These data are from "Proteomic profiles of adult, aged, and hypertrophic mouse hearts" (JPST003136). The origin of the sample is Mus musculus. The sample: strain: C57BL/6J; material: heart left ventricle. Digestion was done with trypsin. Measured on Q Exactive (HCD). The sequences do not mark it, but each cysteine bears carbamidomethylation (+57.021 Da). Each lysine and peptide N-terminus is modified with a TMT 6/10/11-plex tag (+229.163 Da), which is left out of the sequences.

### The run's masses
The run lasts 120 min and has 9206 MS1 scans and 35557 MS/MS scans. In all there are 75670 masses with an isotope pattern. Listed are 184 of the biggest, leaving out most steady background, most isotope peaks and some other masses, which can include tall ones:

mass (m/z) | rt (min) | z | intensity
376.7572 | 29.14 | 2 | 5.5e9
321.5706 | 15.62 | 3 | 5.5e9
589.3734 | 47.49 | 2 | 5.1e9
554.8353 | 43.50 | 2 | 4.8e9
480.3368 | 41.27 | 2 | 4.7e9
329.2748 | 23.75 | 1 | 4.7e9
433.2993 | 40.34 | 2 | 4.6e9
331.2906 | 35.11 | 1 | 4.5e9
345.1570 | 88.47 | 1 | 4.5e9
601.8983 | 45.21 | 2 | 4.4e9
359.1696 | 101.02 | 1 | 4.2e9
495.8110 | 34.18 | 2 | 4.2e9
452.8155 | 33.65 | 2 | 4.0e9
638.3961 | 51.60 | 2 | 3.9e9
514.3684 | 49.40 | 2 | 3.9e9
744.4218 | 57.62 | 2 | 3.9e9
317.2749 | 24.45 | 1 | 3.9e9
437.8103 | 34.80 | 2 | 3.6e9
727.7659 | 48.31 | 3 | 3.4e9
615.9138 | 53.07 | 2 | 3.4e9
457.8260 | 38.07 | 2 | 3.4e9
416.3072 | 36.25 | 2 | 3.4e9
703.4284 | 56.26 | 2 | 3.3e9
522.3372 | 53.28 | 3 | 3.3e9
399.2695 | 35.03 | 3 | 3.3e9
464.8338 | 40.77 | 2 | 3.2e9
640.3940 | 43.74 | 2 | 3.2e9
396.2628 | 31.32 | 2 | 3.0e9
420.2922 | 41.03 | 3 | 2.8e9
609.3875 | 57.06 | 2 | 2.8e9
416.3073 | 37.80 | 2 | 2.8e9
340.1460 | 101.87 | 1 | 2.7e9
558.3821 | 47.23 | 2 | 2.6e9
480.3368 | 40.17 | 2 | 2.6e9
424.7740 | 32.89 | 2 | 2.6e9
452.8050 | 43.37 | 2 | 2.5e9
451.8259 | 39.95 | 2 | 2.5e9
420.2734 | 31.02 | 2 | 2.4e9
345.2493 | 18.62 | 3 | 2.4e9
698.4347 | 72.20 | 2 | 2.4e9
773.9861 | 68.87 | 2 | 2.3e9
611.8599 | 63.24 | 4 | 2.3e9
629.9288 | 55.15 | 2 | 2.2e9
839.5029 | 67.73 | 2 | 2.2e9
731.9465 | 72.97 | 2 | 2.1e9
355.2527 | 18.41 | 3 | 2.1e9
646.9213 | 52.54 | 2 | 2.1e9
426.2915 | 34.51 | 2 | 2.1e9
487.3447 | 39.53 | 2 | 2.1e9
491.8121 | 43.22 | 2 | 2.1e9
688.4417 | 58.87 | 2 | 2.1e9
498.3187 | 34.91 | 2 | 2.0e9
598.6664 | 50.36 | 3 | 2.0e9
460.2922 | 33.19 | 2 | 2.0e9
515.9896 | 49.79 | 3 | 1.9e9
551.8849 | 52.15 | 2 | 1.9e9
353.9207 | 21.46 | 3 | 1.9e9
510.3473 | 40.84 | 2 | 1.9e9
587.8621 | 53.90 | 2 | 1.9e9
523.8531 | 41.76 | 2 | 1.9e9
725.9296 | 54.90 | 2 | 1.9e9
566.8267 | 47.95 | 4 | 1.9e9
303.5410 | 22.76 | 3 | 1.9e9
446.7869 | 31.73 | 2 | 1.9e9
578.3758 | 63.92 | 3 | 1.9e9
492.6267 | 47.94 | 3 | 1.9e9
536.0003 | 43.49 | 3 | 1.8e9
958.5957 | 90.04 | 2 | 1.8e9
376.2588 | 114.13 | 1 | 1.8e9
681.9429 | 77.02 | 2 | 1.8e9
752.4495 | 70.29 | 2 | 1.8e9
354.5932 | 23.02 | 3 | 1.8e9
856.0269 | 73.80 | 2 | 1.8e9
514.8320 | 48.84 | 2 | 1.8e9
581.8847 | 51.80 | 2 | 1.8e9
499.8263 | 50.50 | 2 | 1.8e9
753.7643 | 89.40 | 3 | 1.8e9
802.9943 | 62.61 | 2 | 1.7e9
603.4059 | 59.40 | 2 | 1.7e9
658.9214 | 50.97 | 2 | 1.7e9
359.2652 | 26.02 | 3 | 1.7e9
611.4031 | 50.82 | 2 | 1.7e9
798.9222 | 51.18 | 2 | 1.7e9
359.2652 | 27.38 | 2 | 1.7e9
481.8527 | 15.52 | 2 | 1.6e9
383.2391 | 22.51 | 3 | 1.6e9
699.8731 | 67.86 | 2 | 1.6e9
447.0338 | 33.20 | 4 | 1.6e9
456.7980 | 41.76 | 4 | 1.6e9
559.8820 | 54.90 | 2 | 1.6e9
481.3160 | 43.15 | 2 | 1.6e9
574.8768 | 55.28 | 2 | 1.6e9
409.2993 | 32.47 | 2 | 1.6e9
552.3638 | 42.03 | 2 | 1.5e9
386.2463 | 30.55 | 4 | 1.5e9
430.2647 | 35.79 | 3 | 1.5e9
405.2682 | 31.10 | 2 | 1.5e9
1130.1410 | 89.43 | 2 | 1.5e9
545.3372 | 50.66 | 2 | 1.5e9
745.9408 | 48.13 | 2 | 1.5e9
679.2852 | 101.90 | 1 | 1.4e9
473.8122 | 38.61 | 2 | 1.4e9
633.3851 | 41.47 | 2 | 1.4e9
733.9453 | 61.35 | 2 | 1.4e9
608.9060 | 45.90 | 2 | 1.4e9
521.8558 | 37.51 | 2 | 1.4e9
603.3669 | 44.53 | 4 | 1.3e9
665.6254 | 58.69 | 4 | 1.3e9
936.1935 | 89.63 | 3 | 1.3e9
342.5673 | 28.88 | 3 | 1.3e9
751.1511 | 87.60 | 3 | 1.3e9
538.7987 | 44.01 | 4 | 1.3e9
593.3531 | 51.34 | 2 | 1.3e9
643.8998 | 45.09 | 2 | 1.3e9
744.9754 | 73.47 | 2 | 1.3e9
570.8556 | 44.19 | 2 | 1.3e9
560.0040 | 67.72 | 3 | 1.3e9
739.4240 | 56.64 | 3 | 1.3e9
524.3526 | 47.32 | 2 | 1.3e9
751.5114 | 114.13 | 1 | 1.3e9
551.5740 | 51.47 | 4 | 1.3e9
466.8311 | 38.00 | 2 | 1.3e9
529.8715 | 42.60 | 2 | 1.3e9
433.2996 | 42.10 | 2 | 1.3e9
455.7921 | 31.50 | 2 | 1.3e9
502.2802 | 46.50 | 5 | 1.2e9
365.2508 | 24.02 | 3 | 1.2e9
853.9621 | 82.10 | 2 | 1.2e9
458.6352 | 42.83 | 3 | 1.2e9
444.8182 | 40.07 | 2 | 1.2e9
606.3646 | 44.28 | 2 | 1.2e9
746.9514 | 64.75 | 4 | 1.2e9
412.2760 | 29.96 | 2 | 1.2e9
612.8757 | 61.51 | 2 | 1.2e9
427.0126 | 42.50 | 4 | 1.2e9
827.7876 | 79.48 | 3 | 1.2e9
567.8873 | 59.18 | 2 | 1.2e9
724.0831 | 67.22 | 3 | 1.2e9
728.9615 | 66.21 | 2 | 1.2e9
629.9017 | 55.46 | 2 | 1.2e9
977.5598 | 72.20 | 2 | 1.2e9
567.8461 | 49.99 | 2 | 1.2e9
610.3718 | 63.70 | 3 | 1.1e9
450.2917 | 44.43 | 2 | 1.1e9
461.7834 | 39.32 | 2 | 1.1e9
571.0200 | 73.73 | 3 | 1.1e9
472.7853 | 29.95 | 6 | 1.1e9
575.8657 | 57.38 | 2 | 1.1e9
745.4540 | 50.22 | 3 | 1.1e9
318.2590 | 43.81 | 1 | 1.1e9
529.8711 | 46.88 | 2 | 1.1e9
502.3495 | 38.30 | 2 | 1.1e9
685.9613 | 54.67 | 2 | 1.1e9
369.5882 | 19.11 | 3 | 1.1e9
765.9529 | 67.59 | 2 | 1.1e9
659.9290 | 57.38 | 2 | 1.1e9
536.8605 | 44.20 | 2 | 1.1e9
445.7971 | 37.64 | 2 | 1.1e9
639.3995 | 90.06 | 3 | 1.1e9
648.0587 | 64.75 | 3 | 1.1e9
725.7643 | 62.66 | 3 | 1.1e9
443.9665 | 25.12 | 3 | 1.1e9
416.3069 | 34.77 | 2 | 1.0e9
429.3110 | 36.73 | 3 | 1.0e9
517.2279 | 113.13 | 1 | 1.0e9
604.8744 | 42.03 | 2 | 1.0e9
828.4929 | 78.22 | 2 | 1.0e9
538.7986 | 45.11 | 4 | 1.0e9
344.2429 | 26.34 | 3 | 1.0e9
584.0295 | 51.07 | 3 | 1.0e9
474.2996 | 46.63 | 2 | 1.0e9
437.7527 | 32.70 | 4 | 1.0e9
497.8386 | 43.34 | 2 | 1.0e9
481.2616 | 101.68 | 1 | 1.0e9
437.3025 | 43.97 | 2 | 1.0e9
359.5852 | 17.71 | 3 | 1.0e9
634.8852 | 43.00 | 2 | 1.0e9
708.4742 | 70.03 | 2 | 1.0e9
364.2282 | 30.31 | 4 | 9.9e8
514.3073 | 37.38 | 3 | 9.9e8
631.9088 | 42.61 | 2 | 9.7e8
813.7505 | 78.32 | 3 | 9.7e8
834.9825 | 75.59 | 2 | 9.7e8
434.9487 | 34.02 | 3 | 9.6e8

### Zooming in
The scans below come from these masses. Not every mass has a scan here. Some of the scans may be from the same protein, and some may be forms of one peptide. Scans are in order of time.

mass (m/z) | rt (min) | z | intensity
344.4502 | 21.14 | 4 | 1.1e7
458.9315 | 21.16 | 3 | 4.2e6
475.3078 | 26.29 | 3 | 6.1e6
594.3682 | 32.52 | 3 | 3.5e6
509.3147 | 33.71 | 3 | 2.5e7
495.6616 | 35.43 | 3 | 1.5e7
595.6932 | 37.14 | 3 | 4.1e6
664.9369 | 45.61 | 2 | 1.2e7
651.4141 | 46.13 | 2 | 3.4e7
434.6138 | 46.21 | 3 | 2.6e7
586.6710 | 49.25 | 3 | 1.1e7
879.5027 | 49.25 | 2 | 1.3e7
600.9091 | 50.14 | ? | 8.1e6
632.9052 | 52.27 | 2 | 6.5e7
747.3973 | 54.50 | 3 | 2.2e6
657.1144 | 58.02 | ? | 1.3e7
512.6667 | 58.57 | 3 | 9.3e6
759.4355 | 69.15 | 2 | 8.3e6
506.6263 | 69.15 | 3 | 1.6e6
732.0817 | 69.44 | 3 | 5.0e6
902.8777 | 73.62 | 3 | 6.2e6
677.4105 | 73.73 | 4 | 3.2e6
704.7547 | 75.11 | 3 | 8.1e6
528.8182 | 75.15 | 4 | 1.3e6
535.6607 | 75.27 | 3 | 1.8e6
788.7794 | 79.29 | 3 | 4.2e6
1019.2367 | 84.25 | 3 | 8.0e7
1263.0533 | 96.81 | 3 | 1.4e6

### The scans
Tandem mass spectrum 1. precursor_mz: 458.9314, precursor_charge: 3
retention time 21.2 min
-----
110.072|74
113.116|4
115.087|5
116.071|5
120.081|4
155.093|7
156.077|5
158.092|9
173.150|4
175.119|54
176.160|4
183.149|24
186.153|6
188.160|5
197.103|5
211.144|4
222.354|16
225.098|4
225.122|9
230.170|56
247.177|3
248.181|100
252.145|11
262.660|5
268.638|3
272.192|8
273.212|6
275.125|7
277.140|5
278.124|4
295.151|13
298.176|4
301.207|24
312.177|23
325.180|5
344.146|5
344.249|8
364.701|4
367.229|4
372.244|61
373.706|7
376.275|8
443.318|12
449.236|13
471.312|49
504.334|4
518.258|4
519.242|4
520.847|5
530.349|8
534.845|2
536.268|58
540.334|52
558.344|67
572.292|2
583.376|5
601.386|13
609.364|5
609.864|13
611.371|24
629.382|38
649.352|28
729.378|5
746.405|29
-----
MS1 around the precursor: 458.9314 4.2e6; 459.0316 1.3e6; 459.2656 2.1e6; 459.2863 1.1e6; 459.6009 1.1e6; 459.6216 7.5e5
Peaks accounted for:
ion	m/z
y1 +R	175.119
y2 +H	312.177
y3 +H	449.236
y3++	225.122
y4 +S	536.268
y4++	268.638
y5 +L	649.352
y5++	325.180
y6 +P	746.405
y6++	373.706
b1 +A	301.207
b2 +A	372.244
b3 +V	471.312
b4 +S	558.344
b5 +A	629.382
y1-NH3	158.092
y2-NH3	295.151
y4-H2O	518.258
y4-NH3	519.242
y6-NH3	729.378
y6-H2O++	364.701
b4-H2O	540.334
b5-H2O	611.371
a1	273.212
a2	344.249
a3	443.318
a4	530.349
a5	601.386
int PL-CO	183.149
int SH-CO	197.103
int PL	211.144
int SH	225.098
int HH	275.125
int PLS	298.176
int PLSHH	572.292
imm. H	110.072
intact tag	230.170
Best candidate: AAVSAPLSHHR (confident)
Source protein: Histidine-rich calcium-binding protein (Hrc, Q9WVE4)

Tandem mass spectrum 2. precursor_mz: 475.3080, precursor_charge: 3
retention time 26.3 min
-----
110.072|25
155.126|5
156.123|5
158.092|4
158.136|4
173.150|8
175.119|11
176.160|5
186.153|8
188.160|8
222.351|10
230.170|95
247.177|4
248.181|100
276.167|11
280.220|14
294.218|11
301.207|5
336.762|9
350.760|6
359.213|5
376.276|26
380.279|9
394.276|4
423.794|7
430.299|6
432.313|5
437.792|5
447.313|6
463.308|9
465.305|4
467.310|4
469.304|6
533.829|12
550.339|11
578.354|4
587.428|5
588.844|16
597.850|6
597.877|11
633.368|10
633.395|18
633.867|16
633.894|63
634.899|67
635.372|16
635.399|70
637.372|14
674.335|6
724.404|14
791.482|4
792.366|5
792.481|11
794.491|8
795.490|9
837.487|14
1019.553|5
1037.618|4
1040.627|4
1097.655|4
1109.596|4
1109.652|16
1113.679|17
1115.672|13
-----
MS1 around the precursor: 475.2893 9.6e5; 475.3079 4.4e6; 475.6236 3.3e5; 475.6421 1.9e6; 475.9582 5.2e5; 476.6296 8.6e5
Peaks accounted for:
ion	m/z
y1 +K	376.276
y2 +S	463.308
y3 +S	550.339
y4 +S	637.372
y5 +S	724.404
y6 +L	837.487
b1 +K	587.428
b1++	294.218
b2++ +L	350.760
b3++ +S	394.276
b4++ +S	437.792
prec-H2O+++	469.304
intact tag	230.170
Best candidate: KLSSSSK (probable)
Source protein: Obscurin (Obscn, A2AAJ9)

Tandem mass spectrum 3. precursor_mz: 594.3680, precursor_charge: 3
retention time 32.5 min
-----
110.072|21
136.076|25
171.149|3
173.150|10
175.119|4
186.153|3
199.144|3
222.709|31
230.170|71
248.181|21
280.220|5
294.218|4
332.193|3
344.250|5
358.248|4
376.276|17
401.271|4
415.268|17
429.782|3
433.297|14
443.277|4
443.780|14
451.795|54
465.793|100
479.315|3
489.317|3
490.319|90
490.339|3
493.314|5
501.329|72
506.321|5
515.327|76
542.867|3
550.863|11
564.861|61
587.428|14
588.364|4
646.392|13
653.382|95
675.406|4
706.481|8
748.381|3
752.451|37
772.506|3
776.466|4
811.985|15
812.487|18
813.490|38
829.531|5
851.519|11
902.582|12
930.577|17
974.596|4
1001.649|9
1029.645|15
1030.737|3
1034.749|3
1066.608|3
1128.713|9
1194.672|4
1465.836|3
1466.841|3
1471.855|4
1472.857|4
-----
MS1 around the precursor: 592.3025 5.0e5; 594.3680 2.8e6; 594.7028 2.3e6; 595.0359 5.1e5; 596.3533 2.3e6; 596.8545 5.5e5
Peaks accounted for:
ion	m/z
y1 +K	376.276
y2 +G	433.297
y3 +G	490.319
y4 +Y	653.382
y5 +V	752.451
y6 +V	851.519
y9 +GGT	1066.608
y10 +Q	1194.672
b1 +K	587.428
b1++	294.218
b2++ +Q	358.248
b3 +G	772.506
b4 +G	829.531
b4++	415.268
b5 +T	930.577
b5++	465.793
b6 +V	1029.645
b6++	515.327
b7 +V	1128.713
b7++	564.861
b8++ +Y	646.392
b6-H2O++	506.321
a5	902.582
a6	1001.649
prec-H2O+++	588.364
int VV-CO	171.149
int VV	199.144
imm. Y	136.076
intact tag	230.170
Best candidate: KQGGTVVYGGK (confident)
Source protein: Alpha-aminoadipic semialdehyde dehydrogenase (Aldh7a1, Q9DBF1)

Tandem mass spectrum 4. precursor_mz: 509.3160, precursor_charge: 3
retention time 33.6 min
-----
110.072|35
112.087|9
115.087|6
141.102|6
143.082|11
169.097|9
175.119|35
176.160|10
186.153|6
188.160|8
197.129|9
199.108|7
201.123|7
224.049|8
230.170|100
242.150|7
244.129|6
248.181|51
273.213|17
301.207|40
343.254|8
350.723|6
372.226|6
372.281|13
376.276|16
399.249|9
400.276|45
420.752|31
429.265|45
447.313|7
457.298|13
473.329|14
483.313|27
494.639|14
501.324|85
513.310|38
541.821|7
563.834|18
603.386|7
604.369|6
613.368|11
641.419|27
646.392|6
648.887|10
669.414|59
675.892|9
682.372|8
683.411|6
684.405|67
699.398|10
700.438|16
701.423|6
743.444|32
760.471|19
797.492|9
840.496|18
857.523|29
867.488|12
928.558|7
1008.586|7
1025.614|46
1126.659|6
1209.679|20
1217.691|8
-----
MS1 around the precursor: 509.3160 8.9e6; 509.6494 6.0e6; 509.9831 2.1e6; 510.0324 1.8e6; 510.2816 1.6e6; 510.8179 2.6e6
Peaks accounted for:
ion	m/z
y1 +R	175.119
y4 +PMK	760.471
y5 +P	857.523
y5++	429.265
y6 +A	928.558
y7 +P	1025.614
y7++	513.310
y8 +T	1126.659
y8++	563.834
y9++ +V	613.368
b1 +A	301.207
b2 +V	400.276
b3 +T	501.324
b5 +PA	669.414
y3-NH3	646.392
y4-NH3	743.444
y4-NH3++	372.226
y5-NH3	840.496
y5-NH3++	420.752
y7-NH3	1008.586
y9-H2O++	604.369
b3-H2O	483.313
a1	273.213
a2	372.281
a3	473.329
a5	641.419
int PA-CO	141.102
int PA	169.097
int TP	199.108
int VT	201.123
int PPMK	683.411
imm. R-NH3	112.087
intact tag	230.170
Best candidate: AVTPAPPMKR (confident)
Source protein: NADH dehydrogenase [ubiquinone] 1 alpha subcomplex subunit 7 (Ndufa7, Q9Z1P6)

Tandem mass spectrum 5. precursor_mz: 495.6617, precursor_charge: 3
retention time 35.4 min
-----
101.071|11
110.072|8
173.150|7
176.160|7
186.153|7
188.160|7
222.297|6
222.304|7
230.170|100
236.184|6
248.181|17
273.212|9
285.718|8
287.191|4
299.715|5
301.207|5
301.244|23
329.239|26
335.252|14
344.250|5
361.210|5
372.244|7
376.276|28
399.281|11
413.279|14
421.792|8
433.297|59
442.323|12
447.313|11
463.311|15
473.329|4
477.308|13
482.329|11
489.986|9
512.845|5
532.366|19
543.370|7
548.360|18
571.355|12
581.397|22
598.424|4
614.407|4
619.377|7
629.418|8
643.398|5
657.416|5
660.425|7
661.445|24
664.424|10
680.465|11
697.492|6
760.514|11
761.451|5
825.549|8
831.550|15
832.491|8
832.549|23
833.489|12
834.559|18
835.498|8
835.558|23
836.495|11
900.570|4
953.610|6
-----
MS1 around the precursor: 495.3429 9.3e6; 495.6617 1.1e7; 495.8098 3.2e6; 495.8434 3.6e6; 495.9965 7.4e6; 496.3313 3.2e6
Peaks accounted for:
ion	m/z
y1 +K	376.276
y2 +G	433.297
y3 +V	532.366
y4 +Q	660.425
b3 +RLV	598.424
b3++	299.715
b4 +V	697.492
b5 +Q	825.549
b5++	413.279
b6 +Q	953.610
b6++	477.308
y4-NH3	643.398
b2-NH3	482.329
b3-NH3	581.397
b4-NH3	680.465
prec-NH3+++	489.986
imm. Q	101.071
intact tag	230.170
Best candidate: RLVVQQVGK (confident)
Source protein: Obscurin (Obscn, A2AAJ9)

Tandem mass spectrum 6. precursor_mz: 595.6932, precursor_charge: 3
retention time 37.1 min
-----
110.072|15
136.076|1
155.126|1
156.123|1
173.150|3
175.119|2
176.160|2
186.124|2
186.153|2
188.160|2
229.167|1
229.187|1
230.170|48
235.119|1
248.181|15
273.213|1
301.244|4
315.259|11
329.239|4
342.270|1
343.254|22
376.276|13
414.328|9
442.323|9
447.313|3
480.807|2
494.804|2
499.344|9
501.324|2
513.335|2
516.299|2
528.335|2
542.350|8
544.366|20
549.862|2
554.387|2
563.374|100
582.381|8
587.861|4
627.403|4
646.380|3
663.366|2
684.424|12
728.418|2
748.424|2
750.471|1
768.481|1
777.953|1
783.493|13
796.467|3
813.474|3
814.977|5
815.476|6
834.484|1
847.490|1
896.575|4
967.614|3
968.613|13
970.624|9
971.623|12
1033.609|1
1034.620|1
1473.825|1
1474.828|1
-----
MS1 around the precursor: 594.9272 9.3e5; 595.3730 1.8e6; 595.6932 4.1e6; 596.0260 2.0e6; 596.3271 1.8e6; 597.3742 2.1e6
Peaks accounted for:
ion	m/z
y1 +K	376.276
y2 +H	513.335
y4 +PW	796.467
y9++	728.418
b1 +V	329.239
b6++	494.804
a1	301.244
imm. H	110.072
intact tag	230.170
Best candidate: VMGGGKPWHK with an M+1 precursor (possible)
Source protein: Cysteine and glycine-rich protein 3 (Csrp3, P50462), if the peptide is right

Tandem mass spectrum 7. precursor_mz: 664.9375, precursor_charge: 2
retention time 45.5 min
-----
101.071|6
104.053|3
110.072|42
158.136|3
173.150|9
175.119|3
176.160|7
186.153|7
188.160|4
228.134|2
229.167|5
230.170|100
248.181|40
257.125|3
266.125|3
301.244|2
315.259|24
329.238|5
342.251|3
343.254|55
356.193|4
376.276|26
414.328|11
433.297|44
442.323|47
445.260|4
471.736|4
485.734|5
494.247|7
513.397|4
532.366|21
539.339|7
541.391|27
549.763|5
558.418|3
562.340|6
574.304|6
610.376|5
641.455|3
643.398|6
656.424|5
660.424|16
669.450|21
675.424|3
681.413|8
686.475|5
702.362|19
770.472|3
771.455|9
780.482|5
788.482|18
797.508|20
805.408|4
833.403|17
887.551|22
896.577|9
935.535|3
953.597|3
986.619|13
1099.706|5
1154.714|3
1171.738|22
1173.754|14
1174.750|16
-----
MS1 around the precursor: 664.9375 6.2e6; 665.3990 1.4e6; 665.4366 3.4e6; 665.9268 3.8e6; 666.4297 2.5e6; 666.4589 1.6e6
Relative to scan 5, the neutral mass is about 156.10 Da lighter. The peaks in common include that scan's y1, y2, y3 and y4. Shifted by that mass: that scan's b3 to 442.323 (b2 here), b4 to 541.391 (b3 here), b5 to 669.450 (b4 here), b6 to 797.508 (b5 here).
Peaks accounted for:
ion	m/z
y1 +K	376.276
y2 +G	433.297
y3 +V	532.366
y4 +Q	660.424
y5 +Q	788.482
y6 +V	887.551
y7 +V	986.619
b1 +L	343.254
b2 +V	442.323
b3 +V	541.391
b4 +Q	669.450
b5 +Q	797.508
b6 +V	896.577
b7 +G	953.597
y4-NH3	643.398
y5-NH3	771.455
b5-NH3	780.482
a1	315.259
a2	414.328
a3	513.397
a4	641.455
prec-NH3++	656.424
int VQ	228.134
int QQ	257.125
int VQQ	356.193
imm. Q	101.071
intact tag	230.170
Best candidate: LVVQQVGK (confident)
Source protein: Obscurin (Obscn, A2AAJ9)

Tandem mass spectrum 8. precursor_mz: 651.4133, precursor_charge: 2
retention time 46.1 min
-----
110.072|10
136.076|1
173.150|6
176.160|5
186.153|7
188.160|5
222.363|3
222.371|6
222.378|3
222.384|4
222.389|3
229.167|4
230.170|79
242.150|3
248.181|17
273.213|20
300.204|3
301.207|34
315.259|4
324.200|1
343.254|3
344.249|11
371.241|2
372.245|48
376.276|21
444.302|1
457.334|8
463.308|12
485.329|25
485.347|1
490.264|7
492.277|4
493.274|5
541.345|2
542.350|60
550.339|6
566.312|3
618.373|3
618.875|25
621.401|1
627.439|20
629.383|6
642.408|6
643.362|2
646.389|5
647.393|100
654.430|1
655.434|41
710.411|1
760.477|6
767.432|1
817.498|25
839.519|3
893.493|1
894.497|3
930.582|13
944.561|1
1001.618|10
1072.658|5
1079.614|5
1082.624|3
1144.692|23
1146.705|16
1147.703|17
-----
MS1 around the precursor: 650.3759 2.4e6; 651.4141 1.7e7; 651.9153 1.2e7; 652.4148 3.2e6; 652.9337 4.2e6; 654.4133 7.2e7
Peaks accounted for:
ion	m/z
y1 +K	376.276
y2 +S	463.308
y3 +S	550.339
y4 +P	647.393
y4++	324.200
y5 +L	760.477
y6 +G	817.498
y7 +L	930.582
y8 +A	1001.618
b1 +A	301.207
b2 +A	372.245
b3 +L	485.329
b4 +G	542.350
b5 +L	655.434
b7 +PS	839.519
y4-H2O	629.383
a1	273.213
a2	344.249
a3	457.334
a5	627.439
prec-H2O++	642.408
int ALG	242.150
intact tag	230.170
Best candidate: AALGLPSSK (confident)
Source protein: Obscurin (Obscn, A2AAJ9)

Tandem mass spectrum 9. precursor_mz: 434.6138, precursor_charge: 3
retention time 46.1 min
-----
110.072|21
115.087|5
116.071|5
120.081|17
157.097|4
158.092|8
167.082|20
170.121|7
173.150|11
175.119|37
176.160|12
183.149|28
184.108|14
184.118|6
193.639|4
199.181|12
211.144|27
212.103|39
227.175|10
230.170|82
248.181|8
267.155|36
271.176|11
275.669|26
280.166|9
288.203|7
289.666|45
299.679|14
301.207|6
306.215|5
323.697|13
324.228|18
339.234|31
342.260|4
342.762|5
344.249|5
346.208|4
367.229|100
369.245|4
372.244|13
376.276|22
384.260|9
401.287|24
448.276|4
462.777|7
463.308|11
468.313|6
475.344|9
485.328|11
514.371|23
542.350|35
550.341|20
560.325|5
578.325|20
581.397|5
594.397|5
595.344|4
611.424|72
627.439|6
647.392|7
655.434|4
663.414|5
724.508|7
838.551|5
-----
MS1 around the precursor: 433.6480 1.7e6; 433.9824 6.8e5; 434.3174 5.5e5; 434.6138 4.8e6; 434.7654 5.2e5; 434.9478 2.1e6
The same neutral mass as scan 8, at another charge and at about the same time. Shared peaks include scan 8's b2, b3, b4, b5, y1, y2, y3 and y4.
Peaks accounted for:
ion	m/z
y1 +K	376.276
y2 +S	463.308
y3 +S	550.341
y4 +P	647.392
b1 +A	301.207
b2 +A	372.244
b3 +L	485.328
b4 +G	542.350
b5 +L	655.434
a2	344.249
a5	627.439
intact tag	230.170
Best candidate: AALGLPSSK (confident)
Source protein: Obscurin (Obscn, A2AAJ9)

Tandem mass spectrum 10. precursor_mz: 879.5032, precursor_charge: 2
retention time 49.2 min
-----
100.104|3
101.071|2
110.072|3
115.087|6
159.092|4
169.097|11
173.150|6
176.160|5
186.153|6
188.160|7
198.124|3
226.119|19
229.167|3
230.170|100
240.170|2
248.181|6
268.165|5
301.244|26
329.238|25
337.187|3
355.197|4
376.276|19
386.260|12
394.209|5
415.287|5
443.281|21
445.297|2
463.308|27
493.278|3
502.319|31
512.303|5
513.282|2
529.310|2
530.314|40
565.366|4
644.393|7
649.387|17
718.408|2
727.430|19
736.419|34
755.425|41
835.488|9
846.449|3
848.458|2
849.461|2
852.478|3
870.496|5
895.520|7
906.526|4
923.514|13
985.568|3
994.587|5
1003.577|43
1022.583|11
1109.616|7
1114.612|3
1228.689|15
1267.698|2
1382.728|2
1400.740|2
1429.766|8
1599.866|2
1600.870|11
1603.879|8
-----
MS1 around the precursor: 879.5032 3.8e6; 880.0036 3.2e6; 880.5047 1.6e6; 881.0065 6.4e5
Peaks accounted for:
ion	m/z
y1 +K	376.276
y2 +S	463.308
y3 +W	649.387
y4 +S	736.419
y5 +V	835.488
y6 +A	906.526
y7 +P	1003.577
y9 +PQ	1228.689
y12 +GGS	1429.766
b1 +V	329.238
b2 +G	386.260
b3 +G	443.281
b4 +S	530.314
b6 +PQ	755.425
b7 +P	852.478
b8 +A	923.514
b9 +V	1022.583
b10 +S	1109.616
b12 +WS	1382.728
y2-H2O	445.297
y4-H2O	718.408
y7-H2O	985.568
y8-NH3	1114.612
b4-H2O	512.303
a1	301.244
a3	415.287
a4	502.319
a6	727.430
a8	895.520
a9	994.587
prec-H2O++	870.496
int PA	169.097
int PQ-CO	198.124
int PQ	226.119
int PAV	268.165
int PAVS	355.197
int PQPA	394.209
int PQPAV	493.278
imm. Q	101.071
imm. W	159.092
intact tag	230.170
Best candidate: VGGSPQPAVSWSK (confident)
Source protein: Obscurin (Obscn, A2AAJ9)

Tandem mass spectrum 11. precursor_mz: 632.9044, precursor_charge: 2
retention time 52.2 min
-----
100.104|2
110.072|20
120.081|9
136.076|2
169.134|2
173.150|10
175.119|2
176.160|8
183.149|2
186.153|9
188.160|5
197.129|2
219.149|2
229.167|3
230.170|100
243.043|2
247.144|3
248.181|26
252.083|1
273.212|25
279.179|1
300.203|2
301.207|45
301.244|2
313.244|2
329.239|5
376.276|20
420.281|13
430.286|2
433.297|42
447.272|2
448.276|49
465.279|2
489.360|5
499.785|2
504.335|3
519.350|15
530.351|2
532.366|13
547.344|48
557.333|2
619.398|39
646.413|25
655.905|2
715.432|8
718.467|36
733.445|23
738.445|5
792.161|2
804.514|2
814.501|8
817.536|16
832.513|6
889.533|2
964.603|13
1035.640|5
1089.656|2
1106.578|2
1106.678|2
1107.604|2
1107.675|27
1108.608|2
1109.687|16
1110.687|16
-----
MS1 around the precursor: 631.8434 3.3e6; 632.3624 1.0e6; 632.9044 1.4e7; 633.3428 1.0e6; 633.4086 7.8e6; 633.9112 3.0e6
Peaks accounted for:
ion	m/z
y1 +K	376.276
y2 +G	433.297
y3 +V	532.366
y4 +S	619.398
y5 +V	718.467
y6 +V	817.536
y7 +F	964.603
b1 +A	301.207
b2 +F	448.276
b3 +V	547.344
b4 +V	646.413
b5 +S	733.445
b6 +V	832.513
b7 +G	889.533
b5-H2O	715.432
b6-H2O	814.501
a1	273.212
a2	420.281
a3	519.350
a6	804.514
int FV-CO	219.149
int FV	247.144
imm. F	120.081
intact tag	230.170
Best candidate: AFVVSVGK (confident)
Source protein: Obscurin (Obscn, A2AAJ9)

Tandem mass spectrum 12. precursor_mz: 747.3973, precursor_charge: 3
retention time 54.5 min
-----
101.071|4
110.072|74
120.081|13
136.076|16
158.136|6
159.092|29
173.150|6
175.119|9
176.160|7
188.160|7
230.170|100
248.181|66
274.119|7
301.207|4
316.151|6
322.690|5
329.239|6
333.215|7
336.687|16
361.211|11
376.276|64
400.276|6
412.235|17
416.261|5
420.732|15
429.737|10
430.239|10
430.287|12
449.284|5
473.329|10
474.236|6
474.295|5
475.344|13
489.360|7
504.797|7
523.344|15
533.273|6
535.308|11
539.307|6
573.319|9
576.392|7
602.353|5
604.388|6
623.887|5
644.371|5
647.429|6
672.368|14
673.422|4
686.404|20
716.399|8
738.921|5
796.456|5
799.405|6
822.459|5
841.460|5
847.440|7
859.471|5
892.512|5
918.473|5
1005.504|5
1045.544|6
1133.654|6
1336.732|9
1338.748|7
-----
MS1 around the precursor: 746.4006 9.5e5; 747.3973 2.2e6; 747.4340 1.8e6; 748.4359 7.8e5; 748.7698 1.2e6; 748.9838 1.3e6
Peaks accounted for:
ion	m/z
y1 +K	376.276
y2 +V	475.344
y3 +E	604.388
y5 +SM	822.459
b3 +FTG	535.308
b4 +H	672.368
b4++	336.687
b6++ +VS	429.737
b6-H2O++	420.732
a4	644.371
imm. H	110.072
imm. F	120.081
imm. W	159.092
intact tag	230.170
b6++ M+1	430.239
Best candidate: FTGHVSWVGN[Deamidated]TSMEVK with an M+2 precursor (possible); else FTGHVSWVGNTSMEVK with an M+3 precursor (unlikely)
A deamidated peptide is hard to tell from a heavier isotope of the unmodified one.
Source protein: Acyl-coenzyme A thioesterase 9, mitochondrial (Acot9, Q9R0X4), if the peptide is right

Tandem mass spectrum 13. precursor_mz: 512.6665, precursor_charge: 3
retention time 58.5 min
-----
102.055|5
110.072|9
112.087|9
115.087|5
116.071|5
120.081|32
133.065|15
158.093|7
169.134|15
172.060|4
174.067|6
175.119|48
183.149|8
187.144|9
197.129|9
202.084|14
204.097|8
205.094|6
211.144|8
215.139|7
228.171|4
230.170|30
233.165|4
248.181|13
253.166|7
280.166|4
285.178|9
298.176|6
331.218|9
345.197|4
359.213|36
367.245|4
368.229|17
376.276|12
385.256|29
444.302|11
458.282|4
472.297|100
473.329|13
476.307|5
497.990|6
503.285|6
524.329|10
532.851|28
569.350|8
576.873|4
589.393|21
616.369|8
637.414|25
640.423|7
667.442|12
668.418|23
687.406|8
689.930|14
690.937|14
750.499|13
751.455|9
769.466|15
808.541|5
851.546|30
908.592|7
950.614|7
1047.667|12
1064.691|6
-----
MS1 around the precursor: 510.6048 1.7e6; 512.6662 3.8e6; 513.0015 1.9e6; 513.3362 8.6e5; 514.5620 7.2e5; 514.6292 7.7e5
Peaks accounted for:
ion	m/z
y1 +R	175.119
y3 +PL	385.256
y9	1064.691
y9++	532.851
y10++ +L	589.393
b1 +E	359.213
b2 +L	472.297
b3 +P	569.350
b4 +V	668.418
b5 +T	769.466
y1-NH3	158.093
y3-H2O	367.245
y3-NH3	368.229
y4-NH3	524.329
y5-NH3	637.414
y6-NH3	750.499
y7-NH3	851.546
y8-NH3	950.614
y9-NH3	1047.667
b5-H2O	751.455
a1	331.218
a2	444.302
a4	640.423
int PV-CO	169.134
int LP-CO	183.149
int TL-CO	187.144
int PV	197.129
int LP	211.144
int TL	215.139
int PVT-H2O	280.166
int PVT	298.176
imm. E	102.055
imm. R-NH3	112.087
intact tag	230.170
Best candidate: ELPVTLLRPLR (confident)
Source protein: Obscurin (Obscn, A2AAJ9)

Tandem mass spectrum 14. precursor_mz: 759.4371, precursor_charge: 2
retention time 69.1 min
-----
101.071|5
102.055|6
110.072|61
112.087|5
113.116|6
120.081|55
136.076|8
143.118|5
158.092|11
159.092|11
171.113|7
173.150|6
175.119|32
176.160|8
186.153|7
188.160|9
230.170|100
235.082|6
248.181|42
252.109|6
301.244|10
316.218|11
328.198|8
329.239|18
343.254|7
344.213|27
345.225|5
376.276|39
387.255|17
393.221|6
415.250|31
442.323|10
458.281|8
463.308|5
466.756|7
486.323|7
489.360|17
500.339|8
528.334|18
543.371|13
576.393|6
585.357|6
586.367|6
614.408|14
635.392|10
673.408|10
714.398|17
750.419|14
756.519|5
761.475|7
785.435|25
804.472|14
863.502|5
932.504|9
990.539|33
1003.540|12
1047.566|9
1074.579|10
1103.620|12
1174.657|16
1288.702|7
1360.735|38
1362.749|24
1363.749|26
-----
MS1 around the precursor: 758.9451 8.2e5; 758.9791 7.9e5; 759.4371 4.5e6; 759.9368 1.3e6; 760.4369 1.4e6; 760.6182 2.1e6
Peaks accounted for:
ion	m/z
y1 +R	175.119
y3 +GL	345.225
y6 +AAV	586.367
y8 +AF	804.472
y10 +GE	990.539
y11 +I	1103.620
y12 +A	1174.657
b1 +N	344.213
b2 +A	415.250
b3 +I	528.334
b4 +G	585.357
b5 +E	714.398
b6 +A	785.435
b7 +F	932.504
b8 +A	1003.540
b9 +A	1074.579
y1-NH3	158.092
y3-NH3	328.198
a1	316.218
a2	387.255
a3	500.339
imm. E	102.055
imm. R-NH3	112.087
imm. F	120.081
intact tag	230.170
Best candidate: NAIGEAFAAVGLR (confident)
Source protein: Obscurin (Obscn, A2AAJ9)

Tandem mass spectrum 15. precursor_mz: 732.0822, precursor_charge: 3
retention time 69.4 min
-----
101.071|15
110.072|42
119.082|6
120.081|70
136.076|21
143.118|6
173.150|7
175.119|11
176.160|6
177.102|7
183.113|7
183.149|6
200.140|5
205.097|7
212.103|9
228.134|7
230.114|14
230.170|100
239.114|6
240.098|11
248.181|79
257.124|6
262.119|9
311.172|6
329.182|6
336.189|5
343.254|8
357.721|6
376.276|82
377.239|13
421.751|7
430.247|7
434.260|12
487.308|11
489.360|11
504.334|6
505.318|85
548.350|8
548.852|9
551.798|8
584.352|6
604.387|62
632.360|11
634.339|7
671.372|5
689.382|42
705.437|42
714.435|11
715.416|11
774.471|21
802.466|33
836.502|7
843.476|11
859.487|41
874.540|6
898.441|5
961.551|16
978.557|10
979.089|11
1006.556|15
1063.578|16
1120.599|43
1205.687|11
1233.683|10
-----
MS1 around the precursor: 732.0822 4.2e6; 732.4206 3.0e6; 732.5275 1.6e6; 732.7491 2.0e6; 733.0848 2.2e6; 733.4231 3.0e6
Peaks accounted for:
ion	m/z
y1 +K	376.276
y2 +E	505.318
y3 +V	604.387
y6 +TQQ	961.551
b1 +F	377.239
b2 +G	434.260
b4 +PT	632.360
b5 +G	689.382
b6 +I	802.466
b7 +G	859.487
b8 +F	1006.556
b9 +G	1063.578
b10 +G	1120.599
b11 +L	1233.683
y2-H2O	487.308
y4-H2O	714.435
y4-NH3	715.416
y4-H2O++	357.721
y5-NH3	843.476
y5-H2O++	421.751
b5-H2O	671.372
a6	774.471
a8	978.557
a11	1205.687
int GF-CO	177.102
int QV-CO	200.140
int GF	205.097
int TQ-H2O	212.103
int QV	228.134
int TQ	230.114
int QQ	257.124
int GFG	262.119
int TGIG	329.182
imm. Q	101.071
imm. F	120.081
intact tag	230.170
Best candidate: FGPTGIGFGGLTQQVEK (confident)
Source protein: Cysteine and glycine-rich protein 3 (Csrp3, P50462)

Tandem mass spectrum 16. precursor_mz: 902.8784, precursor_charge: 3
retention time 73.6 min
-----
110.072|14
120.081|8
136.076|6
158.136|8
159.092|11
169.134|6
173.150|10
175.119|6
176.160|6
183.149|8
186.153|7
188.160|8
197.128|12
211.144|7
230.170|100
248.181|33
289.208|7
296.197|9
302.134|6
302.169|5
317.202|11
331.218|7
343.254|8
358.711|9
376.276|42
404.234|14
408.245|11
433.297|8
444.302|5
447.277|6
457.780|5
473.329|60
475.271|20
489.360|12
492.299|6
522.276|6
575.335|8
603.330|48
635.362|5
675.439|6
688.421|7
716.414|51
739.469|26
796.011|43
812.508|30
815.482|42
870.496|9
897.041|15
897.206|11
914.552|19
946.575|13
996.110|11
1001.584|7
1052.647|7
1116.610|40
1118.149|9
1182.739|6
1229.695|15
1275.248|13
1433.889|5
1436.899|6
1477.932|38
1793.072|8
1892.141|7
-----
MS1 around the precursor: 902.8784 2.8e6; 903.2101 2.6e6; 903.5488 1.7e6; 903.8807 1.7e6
Peaks accounted for:
ion	m/z
y1 +K	376.276
y2 +P	473.329
y5 +PLE	812.508
y8 +LTR	1182.739
y11 +PVV	1477.932
y11++	739.469
y12++ +I	796.011
y14 +SD	1793.072
y14++	897.041
y15 +V	1892.141
y15++	946.575
y16++ +V	996.110
y17++ +L	1052.647
b1 +S	317.202
b2 +S	404.234
b3 +A	475.271
b4 +Q	603.330
b5 +L	716.414
b6 +V	815.482
b7 +V	914.552
b8 +S	1001.584
b9 +D	1116.610
b10 +I	1229.695
a1	289.208
a3	447.277
a4	575.335
a5	688.421
prec-NH3+++	897.206
int PV-CO	169.134
int IP-CO	183.149
int PV	197.128
int IP	211.144
int PVV	296.197
int VSD	302.134
intact tag	230.170
Best candidate: SSAQLVVSDIPVVLTRPLEPK (confident)
Source protein: Obscurin (Obscn, A2AAJ9)

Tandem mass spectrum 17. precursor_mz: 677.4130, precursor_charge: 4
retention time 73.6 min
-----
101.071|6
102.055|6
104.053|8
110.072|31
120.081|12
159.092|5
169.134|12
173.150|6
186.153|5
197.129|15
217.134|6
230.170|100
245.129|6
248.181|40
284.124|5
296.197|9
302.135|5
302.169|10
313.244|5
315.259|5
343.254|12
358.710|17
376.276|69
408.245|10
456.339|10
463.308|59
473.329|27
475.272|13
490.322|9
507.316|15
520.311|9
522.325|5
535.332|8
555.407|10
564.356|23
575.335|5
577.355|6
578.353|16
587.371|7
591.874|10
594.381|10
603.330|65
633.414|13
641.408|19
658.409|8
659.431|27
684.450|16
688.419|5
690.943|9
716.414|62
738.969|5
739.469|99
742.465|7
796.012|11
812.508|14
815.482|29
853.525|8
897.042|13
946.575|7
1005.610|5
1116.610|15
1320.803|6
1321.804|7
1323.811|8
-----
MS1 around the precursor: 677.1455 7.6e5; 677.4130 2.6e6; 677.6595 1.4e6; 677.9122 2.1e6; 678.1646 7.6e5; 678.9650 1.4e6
Same neutral mass as scan 16, at another charge and at about the same time. Recurring here: scan 16's b9, y1, y2, y5, y11++, y12++, y14++ and y15++.
Peaks accounted for:
ion	m/z
y1 +K	376.276
y2 +P	473.329
y5 +PLE	812.508
y7++ +TR	535.332
y8++ +L	591.874
y9++ +V	641.408
y10++ +V	690.943
y11++ +P	739.469
y12++ +I	796.012
y13++ +D	853.525
y14++ +S	897.042
y15++ +V	946.575
b3 +SSA	475.272
b4 +Q	603.330
b5 +L	716.414
b6 +V	815.482
b9 +VSD	1116.610
a4	575.335
a5	688.419
int PV-CO	169.134
int PV	197.129
int VSD-H2O	284.124
int PVV	296.197
int VSD	302.135
imm. Q	101.071
imm. E	102.055
intact tag	230.170
Best candidate: SSAQLVVSDIPVVLTRPLEPK (confident)
Source protein: Obscurin (Obscn, A2AAJ9)

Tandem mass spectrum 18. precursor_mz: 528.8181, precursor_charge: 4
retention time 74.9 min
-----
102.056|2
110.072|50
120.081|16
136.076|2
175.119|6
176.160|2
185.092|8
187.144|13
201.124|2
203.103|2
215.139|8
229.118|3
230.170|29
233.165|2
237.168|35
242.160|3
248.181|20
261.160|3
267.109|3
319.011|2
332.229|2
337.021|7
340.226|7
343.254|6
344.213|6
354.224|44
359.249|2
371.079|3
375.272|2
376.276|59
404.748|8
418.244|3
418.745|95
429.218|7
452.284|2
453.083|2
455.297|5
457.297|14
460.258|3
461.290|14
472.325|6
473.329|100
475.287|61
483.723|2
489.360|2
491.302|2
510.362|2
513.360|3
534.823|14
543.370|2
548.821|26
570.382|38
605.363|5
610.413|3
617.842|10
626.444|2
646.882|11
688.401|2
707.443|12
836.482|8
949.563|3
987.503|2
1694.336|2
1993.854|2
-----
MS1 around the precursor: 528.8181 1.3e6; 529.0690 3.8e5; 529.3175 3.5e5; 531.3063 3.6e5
Peaks accounted for:
ion	m/z
y1 +K	376.276
y2 +P	473.329
y2++	237.168
b1 +N	344.213
b2 +I	457.297
b3 +I	570.382
b4 +H	707.443
b4++	354.224
b5 +E	836.482
b5++	418.745
b6 +L	949.563
b6++	475.287
b7++ +F	548.821
b8++ +L	605.363
y1-NH3	359.249
b9-H2O++	646.882
int TT-H2O	185.092
int LT-CO	187.144
int LD-CO	201.124
int TT	203.103
int LT	215.139
int LD	229.118
int LF-CO	233.165
int LF	261.160
int HE	267.109
imm. E	102.056
imm. H	110.072
imm. F	120.081
intact tag	230.170
Best candidate: NIIHELFLTTLDPK (confident)
Source protein: Acyl-coenzyme A thioesterase 9, mitochondrial (Acot9, Q9R0X4)

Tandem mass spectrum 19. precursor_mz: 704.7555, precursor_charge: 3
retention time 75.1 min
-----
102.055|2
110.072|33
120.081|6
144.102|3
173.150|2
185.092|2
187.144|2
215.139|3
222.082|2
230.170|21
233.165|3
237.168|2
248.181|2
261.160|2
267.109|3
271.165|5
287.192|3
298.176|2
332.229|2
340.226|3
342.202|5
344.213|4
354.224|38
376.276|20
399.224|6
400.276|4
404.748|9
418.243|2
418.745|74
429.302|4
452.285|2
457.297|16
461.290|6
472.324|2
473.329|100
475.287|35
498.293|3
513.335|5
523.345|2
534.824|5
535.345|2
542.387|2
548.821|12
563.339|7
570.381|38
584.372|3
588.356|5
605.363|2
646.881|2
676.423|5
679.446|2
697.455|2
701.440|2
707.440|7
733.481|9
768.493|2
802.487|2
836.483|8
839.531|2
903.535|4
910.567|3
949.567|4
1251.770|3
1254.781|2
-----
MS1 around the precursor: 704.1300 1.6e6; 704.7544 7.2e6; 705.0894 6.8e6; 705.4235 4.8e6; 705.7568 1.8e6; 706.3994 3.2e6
Same neutral mass as scan 18, in a different charge state and at about the same time. Shared peaks include scan 18's b5++, b6, b6++, b7++, b8++, y1, y2 and y2++.
Peaks accounted for:
ion	m/z
y1 +K	376.276
y2 +P	473.329
y2++	237.168
y3 +D	588.356
y4 +L	701.440
y5 +T	802.487
y6 +T	903.535
b1 +N	344.213
b2 +I	457.297
b3 +I	570.381
b4 +H	707.440
b4++	354.224
b5 +E	836.483
b5++	418.745
b6 +L	949.567
b6++	475.287
b7++ +F	548.821
b8++ +L	605.363
b9-H2O++	646.881
a2	429.302
a3	542.387
a4	679.446
int LT-CO	187.144
int LT	215.139
int LF-CO	233.165
int LF	261.160
int HE	267.109
imm. E	102.055
imm. H	110.072
imm. F	120.081
intact tag	230.170
Best candidate: NIIHELFLTTLDPK (confident)
Source protein: Acyl-coenzyme A thioesterase 9, mitochondrial (Acot9, Q9R0X4)

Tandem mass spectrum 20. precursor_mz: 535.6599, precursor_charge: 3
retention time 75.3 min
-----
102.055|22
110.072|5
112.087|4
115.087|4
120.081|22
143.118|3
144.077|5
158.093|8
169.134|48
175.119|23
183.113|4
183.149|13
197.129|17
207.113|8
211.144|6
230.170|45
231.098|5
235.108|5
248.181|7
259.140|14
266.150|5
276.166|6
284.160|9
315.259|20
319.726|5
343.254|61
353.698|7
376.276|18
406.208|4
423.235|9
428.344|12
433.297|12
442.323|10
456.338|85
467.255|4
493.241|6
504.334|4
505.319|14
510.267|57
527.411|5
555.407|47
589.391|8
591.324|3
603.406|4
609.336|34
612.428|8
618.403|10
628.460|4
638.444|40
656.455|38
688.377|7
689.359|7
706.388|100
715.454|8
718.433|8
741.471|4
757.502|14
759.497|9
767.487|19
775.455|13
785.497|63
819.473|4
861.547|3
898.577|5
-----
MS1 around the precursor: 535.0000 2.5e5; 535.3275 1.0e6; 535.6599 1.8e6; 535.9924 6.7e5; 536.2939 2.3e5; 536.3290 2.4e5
Peaks accounted for:
ion	m/z
y1 +R	175.119
y2 +T	276.166
y3 +F	423.235
y4 +S	510.267
y5 +V	609.336
y6 +P	706.388
y6++	353.698
y7 +L	819.473
b1 +L	343.254
b2 +I	456.338
b3 +V	555.407
b4 +T	656.455
b5 +E	785.497
b6 +L	898.577
y1-NH3	158.093
y2-NH3	259.140
y3-NH3	406.208
y4-NH3	493.241
y5-H2O	591.324
y6-H2O	688.377
y6-NH3	689.359
b4-H2O	638.444
b5-H2O	767.487
a1	315.259
a2	428.344
a3	527.411
a4	628.460
a5	757.502
int PV-CO	169.134
int LP-CO	183.149
int PV	197.129
int SF-CO	207.113
int LP	211.144
int TE	231.098
int SF	235.108
int PVS-H2O	266.150
int PVS	284.160
imm. E	102.055
imm. R-NH3	112.087
imm. F	120.081
intact tag	230.170
Best candidate: LIVTELPVSFTR with an M+1 precursor (confident)
Source protein: Obscurin (Obscn, A2AAJ9)

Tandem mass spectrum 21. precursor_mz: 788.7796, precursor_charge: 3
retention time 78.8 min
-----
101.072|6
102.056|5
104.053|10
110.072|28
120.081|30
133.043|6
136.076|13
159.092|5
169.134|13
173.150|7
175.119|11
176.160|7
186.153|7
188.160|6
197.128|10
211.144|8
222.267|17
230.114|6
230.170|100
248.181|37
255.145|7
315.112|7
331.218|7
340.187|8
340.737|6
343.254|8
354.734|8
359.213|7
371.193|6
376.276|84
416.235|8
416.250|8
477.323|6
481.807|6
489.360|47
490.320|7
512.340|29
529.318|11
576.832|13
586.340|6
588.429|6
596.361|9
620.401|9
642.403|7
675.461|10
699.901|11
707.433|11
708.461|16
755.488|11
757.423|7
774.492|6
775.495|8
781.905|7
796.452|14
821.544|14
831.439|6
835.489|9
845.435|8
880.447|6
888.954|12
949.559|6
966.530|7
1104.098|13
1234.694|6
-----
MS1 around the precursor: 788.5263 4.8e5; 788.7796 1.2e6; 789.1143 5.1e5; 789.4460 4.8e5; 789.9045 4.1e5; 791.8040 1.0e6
Peaks accounted for:
ion	m/z
y1 +K	376.276
y2 +L	489.360
y3 +V	588.429
y4 +S	675.461
y5 +C	835.489
y6 +M	966.530
b1 +E	359.213
b3 +LN	586.340
b8++	576.832
b10++ +VF	699.901
b12++ +MC	845.435
b13++ +S	888.954
b5-NH3	796.452
b9-NH3	1234.694
b13-NH3++	880.447
a1	331.218
int PLE	340.187
imm. E	102.056
imm. M	104.053
imm. F	120.081
imm. C(cam)	133.043
intact tag	230.170
Best candidate: ELNARPLEVFMCSVLK (confident)
Source protein: Small COPII coat GTPase SAR1B (Sar1b, Q9CQC9)

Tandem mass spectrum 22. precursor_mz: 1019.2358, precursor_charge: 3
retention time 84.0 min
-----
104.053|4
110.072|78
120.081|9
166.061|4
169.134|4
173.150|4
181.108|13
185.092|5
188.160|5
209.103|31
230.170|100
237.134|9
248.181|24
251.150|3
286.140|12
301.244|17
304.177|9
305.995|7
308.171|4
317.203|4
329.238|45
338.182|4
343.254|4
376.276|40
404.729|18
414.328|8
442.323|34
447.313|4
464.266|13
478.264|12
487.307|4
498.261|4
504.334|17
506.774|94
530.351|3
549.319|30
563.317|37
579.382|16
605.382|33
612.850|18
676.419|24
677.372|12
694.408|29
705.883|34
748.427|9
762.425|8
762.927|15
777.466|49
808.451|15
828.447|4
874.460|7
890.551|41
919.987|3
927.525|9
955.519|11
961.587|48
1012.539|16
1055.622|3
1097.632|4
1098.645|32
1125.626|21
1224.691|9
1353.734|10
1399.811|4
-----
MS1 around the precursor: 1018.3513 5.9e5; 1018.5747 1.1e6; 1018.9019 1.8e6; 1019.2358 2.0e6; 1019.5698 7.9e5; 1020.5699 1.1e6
Peaks accounted for: no ion series assigned
Best candidate: none found
Several fragments fit a peptide of similar m/z: VIHDNFGIVEGLMTTVHAITATQK/3 at m/z 1018.57, with y1 376.276, b2 442.323, y2 504.334, b3 579.382, y3 605.382, y4 676.419, b4 694.408, y5 777.466, b5 808.451, y6 890.551, b6 955.519, y7 961.587, b7 1012.539, y8 1098.645, b8 1125.626, b9 1224.691, b10 1353.734, y11 1399.811

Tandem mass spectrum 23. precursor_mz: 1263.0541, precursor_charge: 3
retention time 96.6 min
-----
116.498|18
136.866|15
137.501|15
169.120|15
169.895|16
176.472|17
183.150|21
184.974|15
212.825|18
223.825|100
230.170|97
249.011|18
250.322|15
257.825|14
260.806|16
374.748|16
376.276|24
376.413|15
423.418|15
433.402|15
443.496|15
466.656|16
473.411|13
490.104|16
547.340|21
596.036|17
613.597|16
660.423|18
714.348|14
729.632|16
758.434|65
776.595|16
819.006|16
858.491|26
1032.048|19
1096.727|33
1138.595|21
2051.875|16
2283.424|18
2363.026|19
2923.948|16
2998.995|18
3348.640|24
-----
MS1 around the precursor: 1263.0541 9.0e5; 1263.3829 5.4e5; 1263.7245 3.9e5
Peaks accounted for:
ion	m/z
y1 +K	376.276
y3 +GN	547.340
y4 +L	660.423
y8	1096.727
b9++	758.434
b11++ +SL	858.491
b14++ +MTD	1032.048
b16-NH3++	1138.595
intact tag	230.170
Best candidate: LLESKEELDSLMTDETIANVPILILGNK with an M+1 precursor (probable)
Source protein: Small COPII coat GTPase SAR1B (Sar1b, Q9CQC9)

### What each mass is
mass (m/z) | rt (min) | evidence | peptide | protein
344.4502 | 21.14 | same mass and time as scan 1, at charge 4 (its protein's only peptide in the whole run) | AAVSAPLSHHR | Hrc (rests on one peptide)
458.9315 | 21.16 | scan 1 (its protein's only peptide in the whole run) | AAVSAPLSHHR | Hrc (rests on one peptide)
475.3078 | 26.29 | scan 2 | KLSSSSK | Obscn
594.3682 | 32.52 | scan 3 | KQGGTVVYGGK | Aldh7a1
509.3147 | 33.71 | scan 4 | AVTPAPPMKR | Ndufa7
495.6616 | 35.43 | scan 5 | RLVVQQVGK | Obscn
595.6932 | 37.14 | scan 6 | VMGGGKPWHK with an M+1 precursor (uncertain) | Csrp3, if the peptide is right
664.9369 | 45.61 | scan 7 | LVVQQVGK | Obscn
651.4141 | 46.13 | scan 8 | AALGLPSSK | Obscn
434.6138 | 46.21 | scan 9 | AALGLPSSK | Obscn
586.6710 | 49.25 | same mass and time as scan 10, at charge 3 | VGGSPQPAVSWSK | Obscn
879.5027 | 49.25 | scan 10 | VGGSPQPAVSWSK | Obscn
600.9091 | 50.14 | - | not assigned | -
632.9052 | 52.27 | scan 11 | AFVVSVGK | Obscn
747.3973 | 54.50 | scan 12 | FTGHVSWVGN[Deamidated]TSMEVK with an M+2 precursor (only a guess) | Acot9, if the peptide is right
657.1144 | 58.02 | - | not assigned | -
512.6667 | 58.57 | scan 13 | ELPVTLLRPLR | Obscn
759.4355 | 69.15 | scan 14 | NAIGEAFAAVGLR | Obscn
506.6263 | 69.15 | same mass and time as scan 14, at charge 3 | NAIGEAFAAVGLR | Obscn
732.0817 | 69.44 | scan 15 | FGPTGIGFGGLTQQVEK | Csrp3
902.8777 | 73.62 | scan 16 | SSAQLVVSDIPVVLTRPLEPK | Obscn
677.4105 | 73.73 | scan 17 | SSAQLVVSDIPVVLTRPLEPK | Obscn
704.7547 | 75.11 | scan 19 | NIIHELFLTTLDPK | Acot9
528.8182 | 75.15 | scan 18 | NIIHELFLTTLDPK | Acot9
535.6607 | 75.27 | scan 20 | LIVTELPVSFTR with an M+1 precursor | Obscn
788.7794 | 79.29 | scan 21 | ELNARPLEVFMCSVLK | Sar1b
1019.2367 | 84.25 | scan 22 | not assigned | -
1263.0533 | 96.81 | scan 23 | LLESKEELDSLMTDETIANVPILILGNK with an M+1 precursor | Sar1b

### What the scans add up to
- Scans 2, 5, 7, 8, 9, 10, 11, 13, 14, 16, 17 and 20: 10 peptides of Obscurin (Obscn, A2AAJ9). These scans cover residues 17-24, 85-97, 132-144, 697-705, 902-908, 2023-2031, 2592-2603, 2719-2729 and 2890-2910 of its 8886 residues.
- Scans 21 and 23: 2 peptides of Small COPII coat GTPase SAR1B (Sar1b, Q9CQC9). These scans cover residues 108-135 and 167-182 of its 198 residues.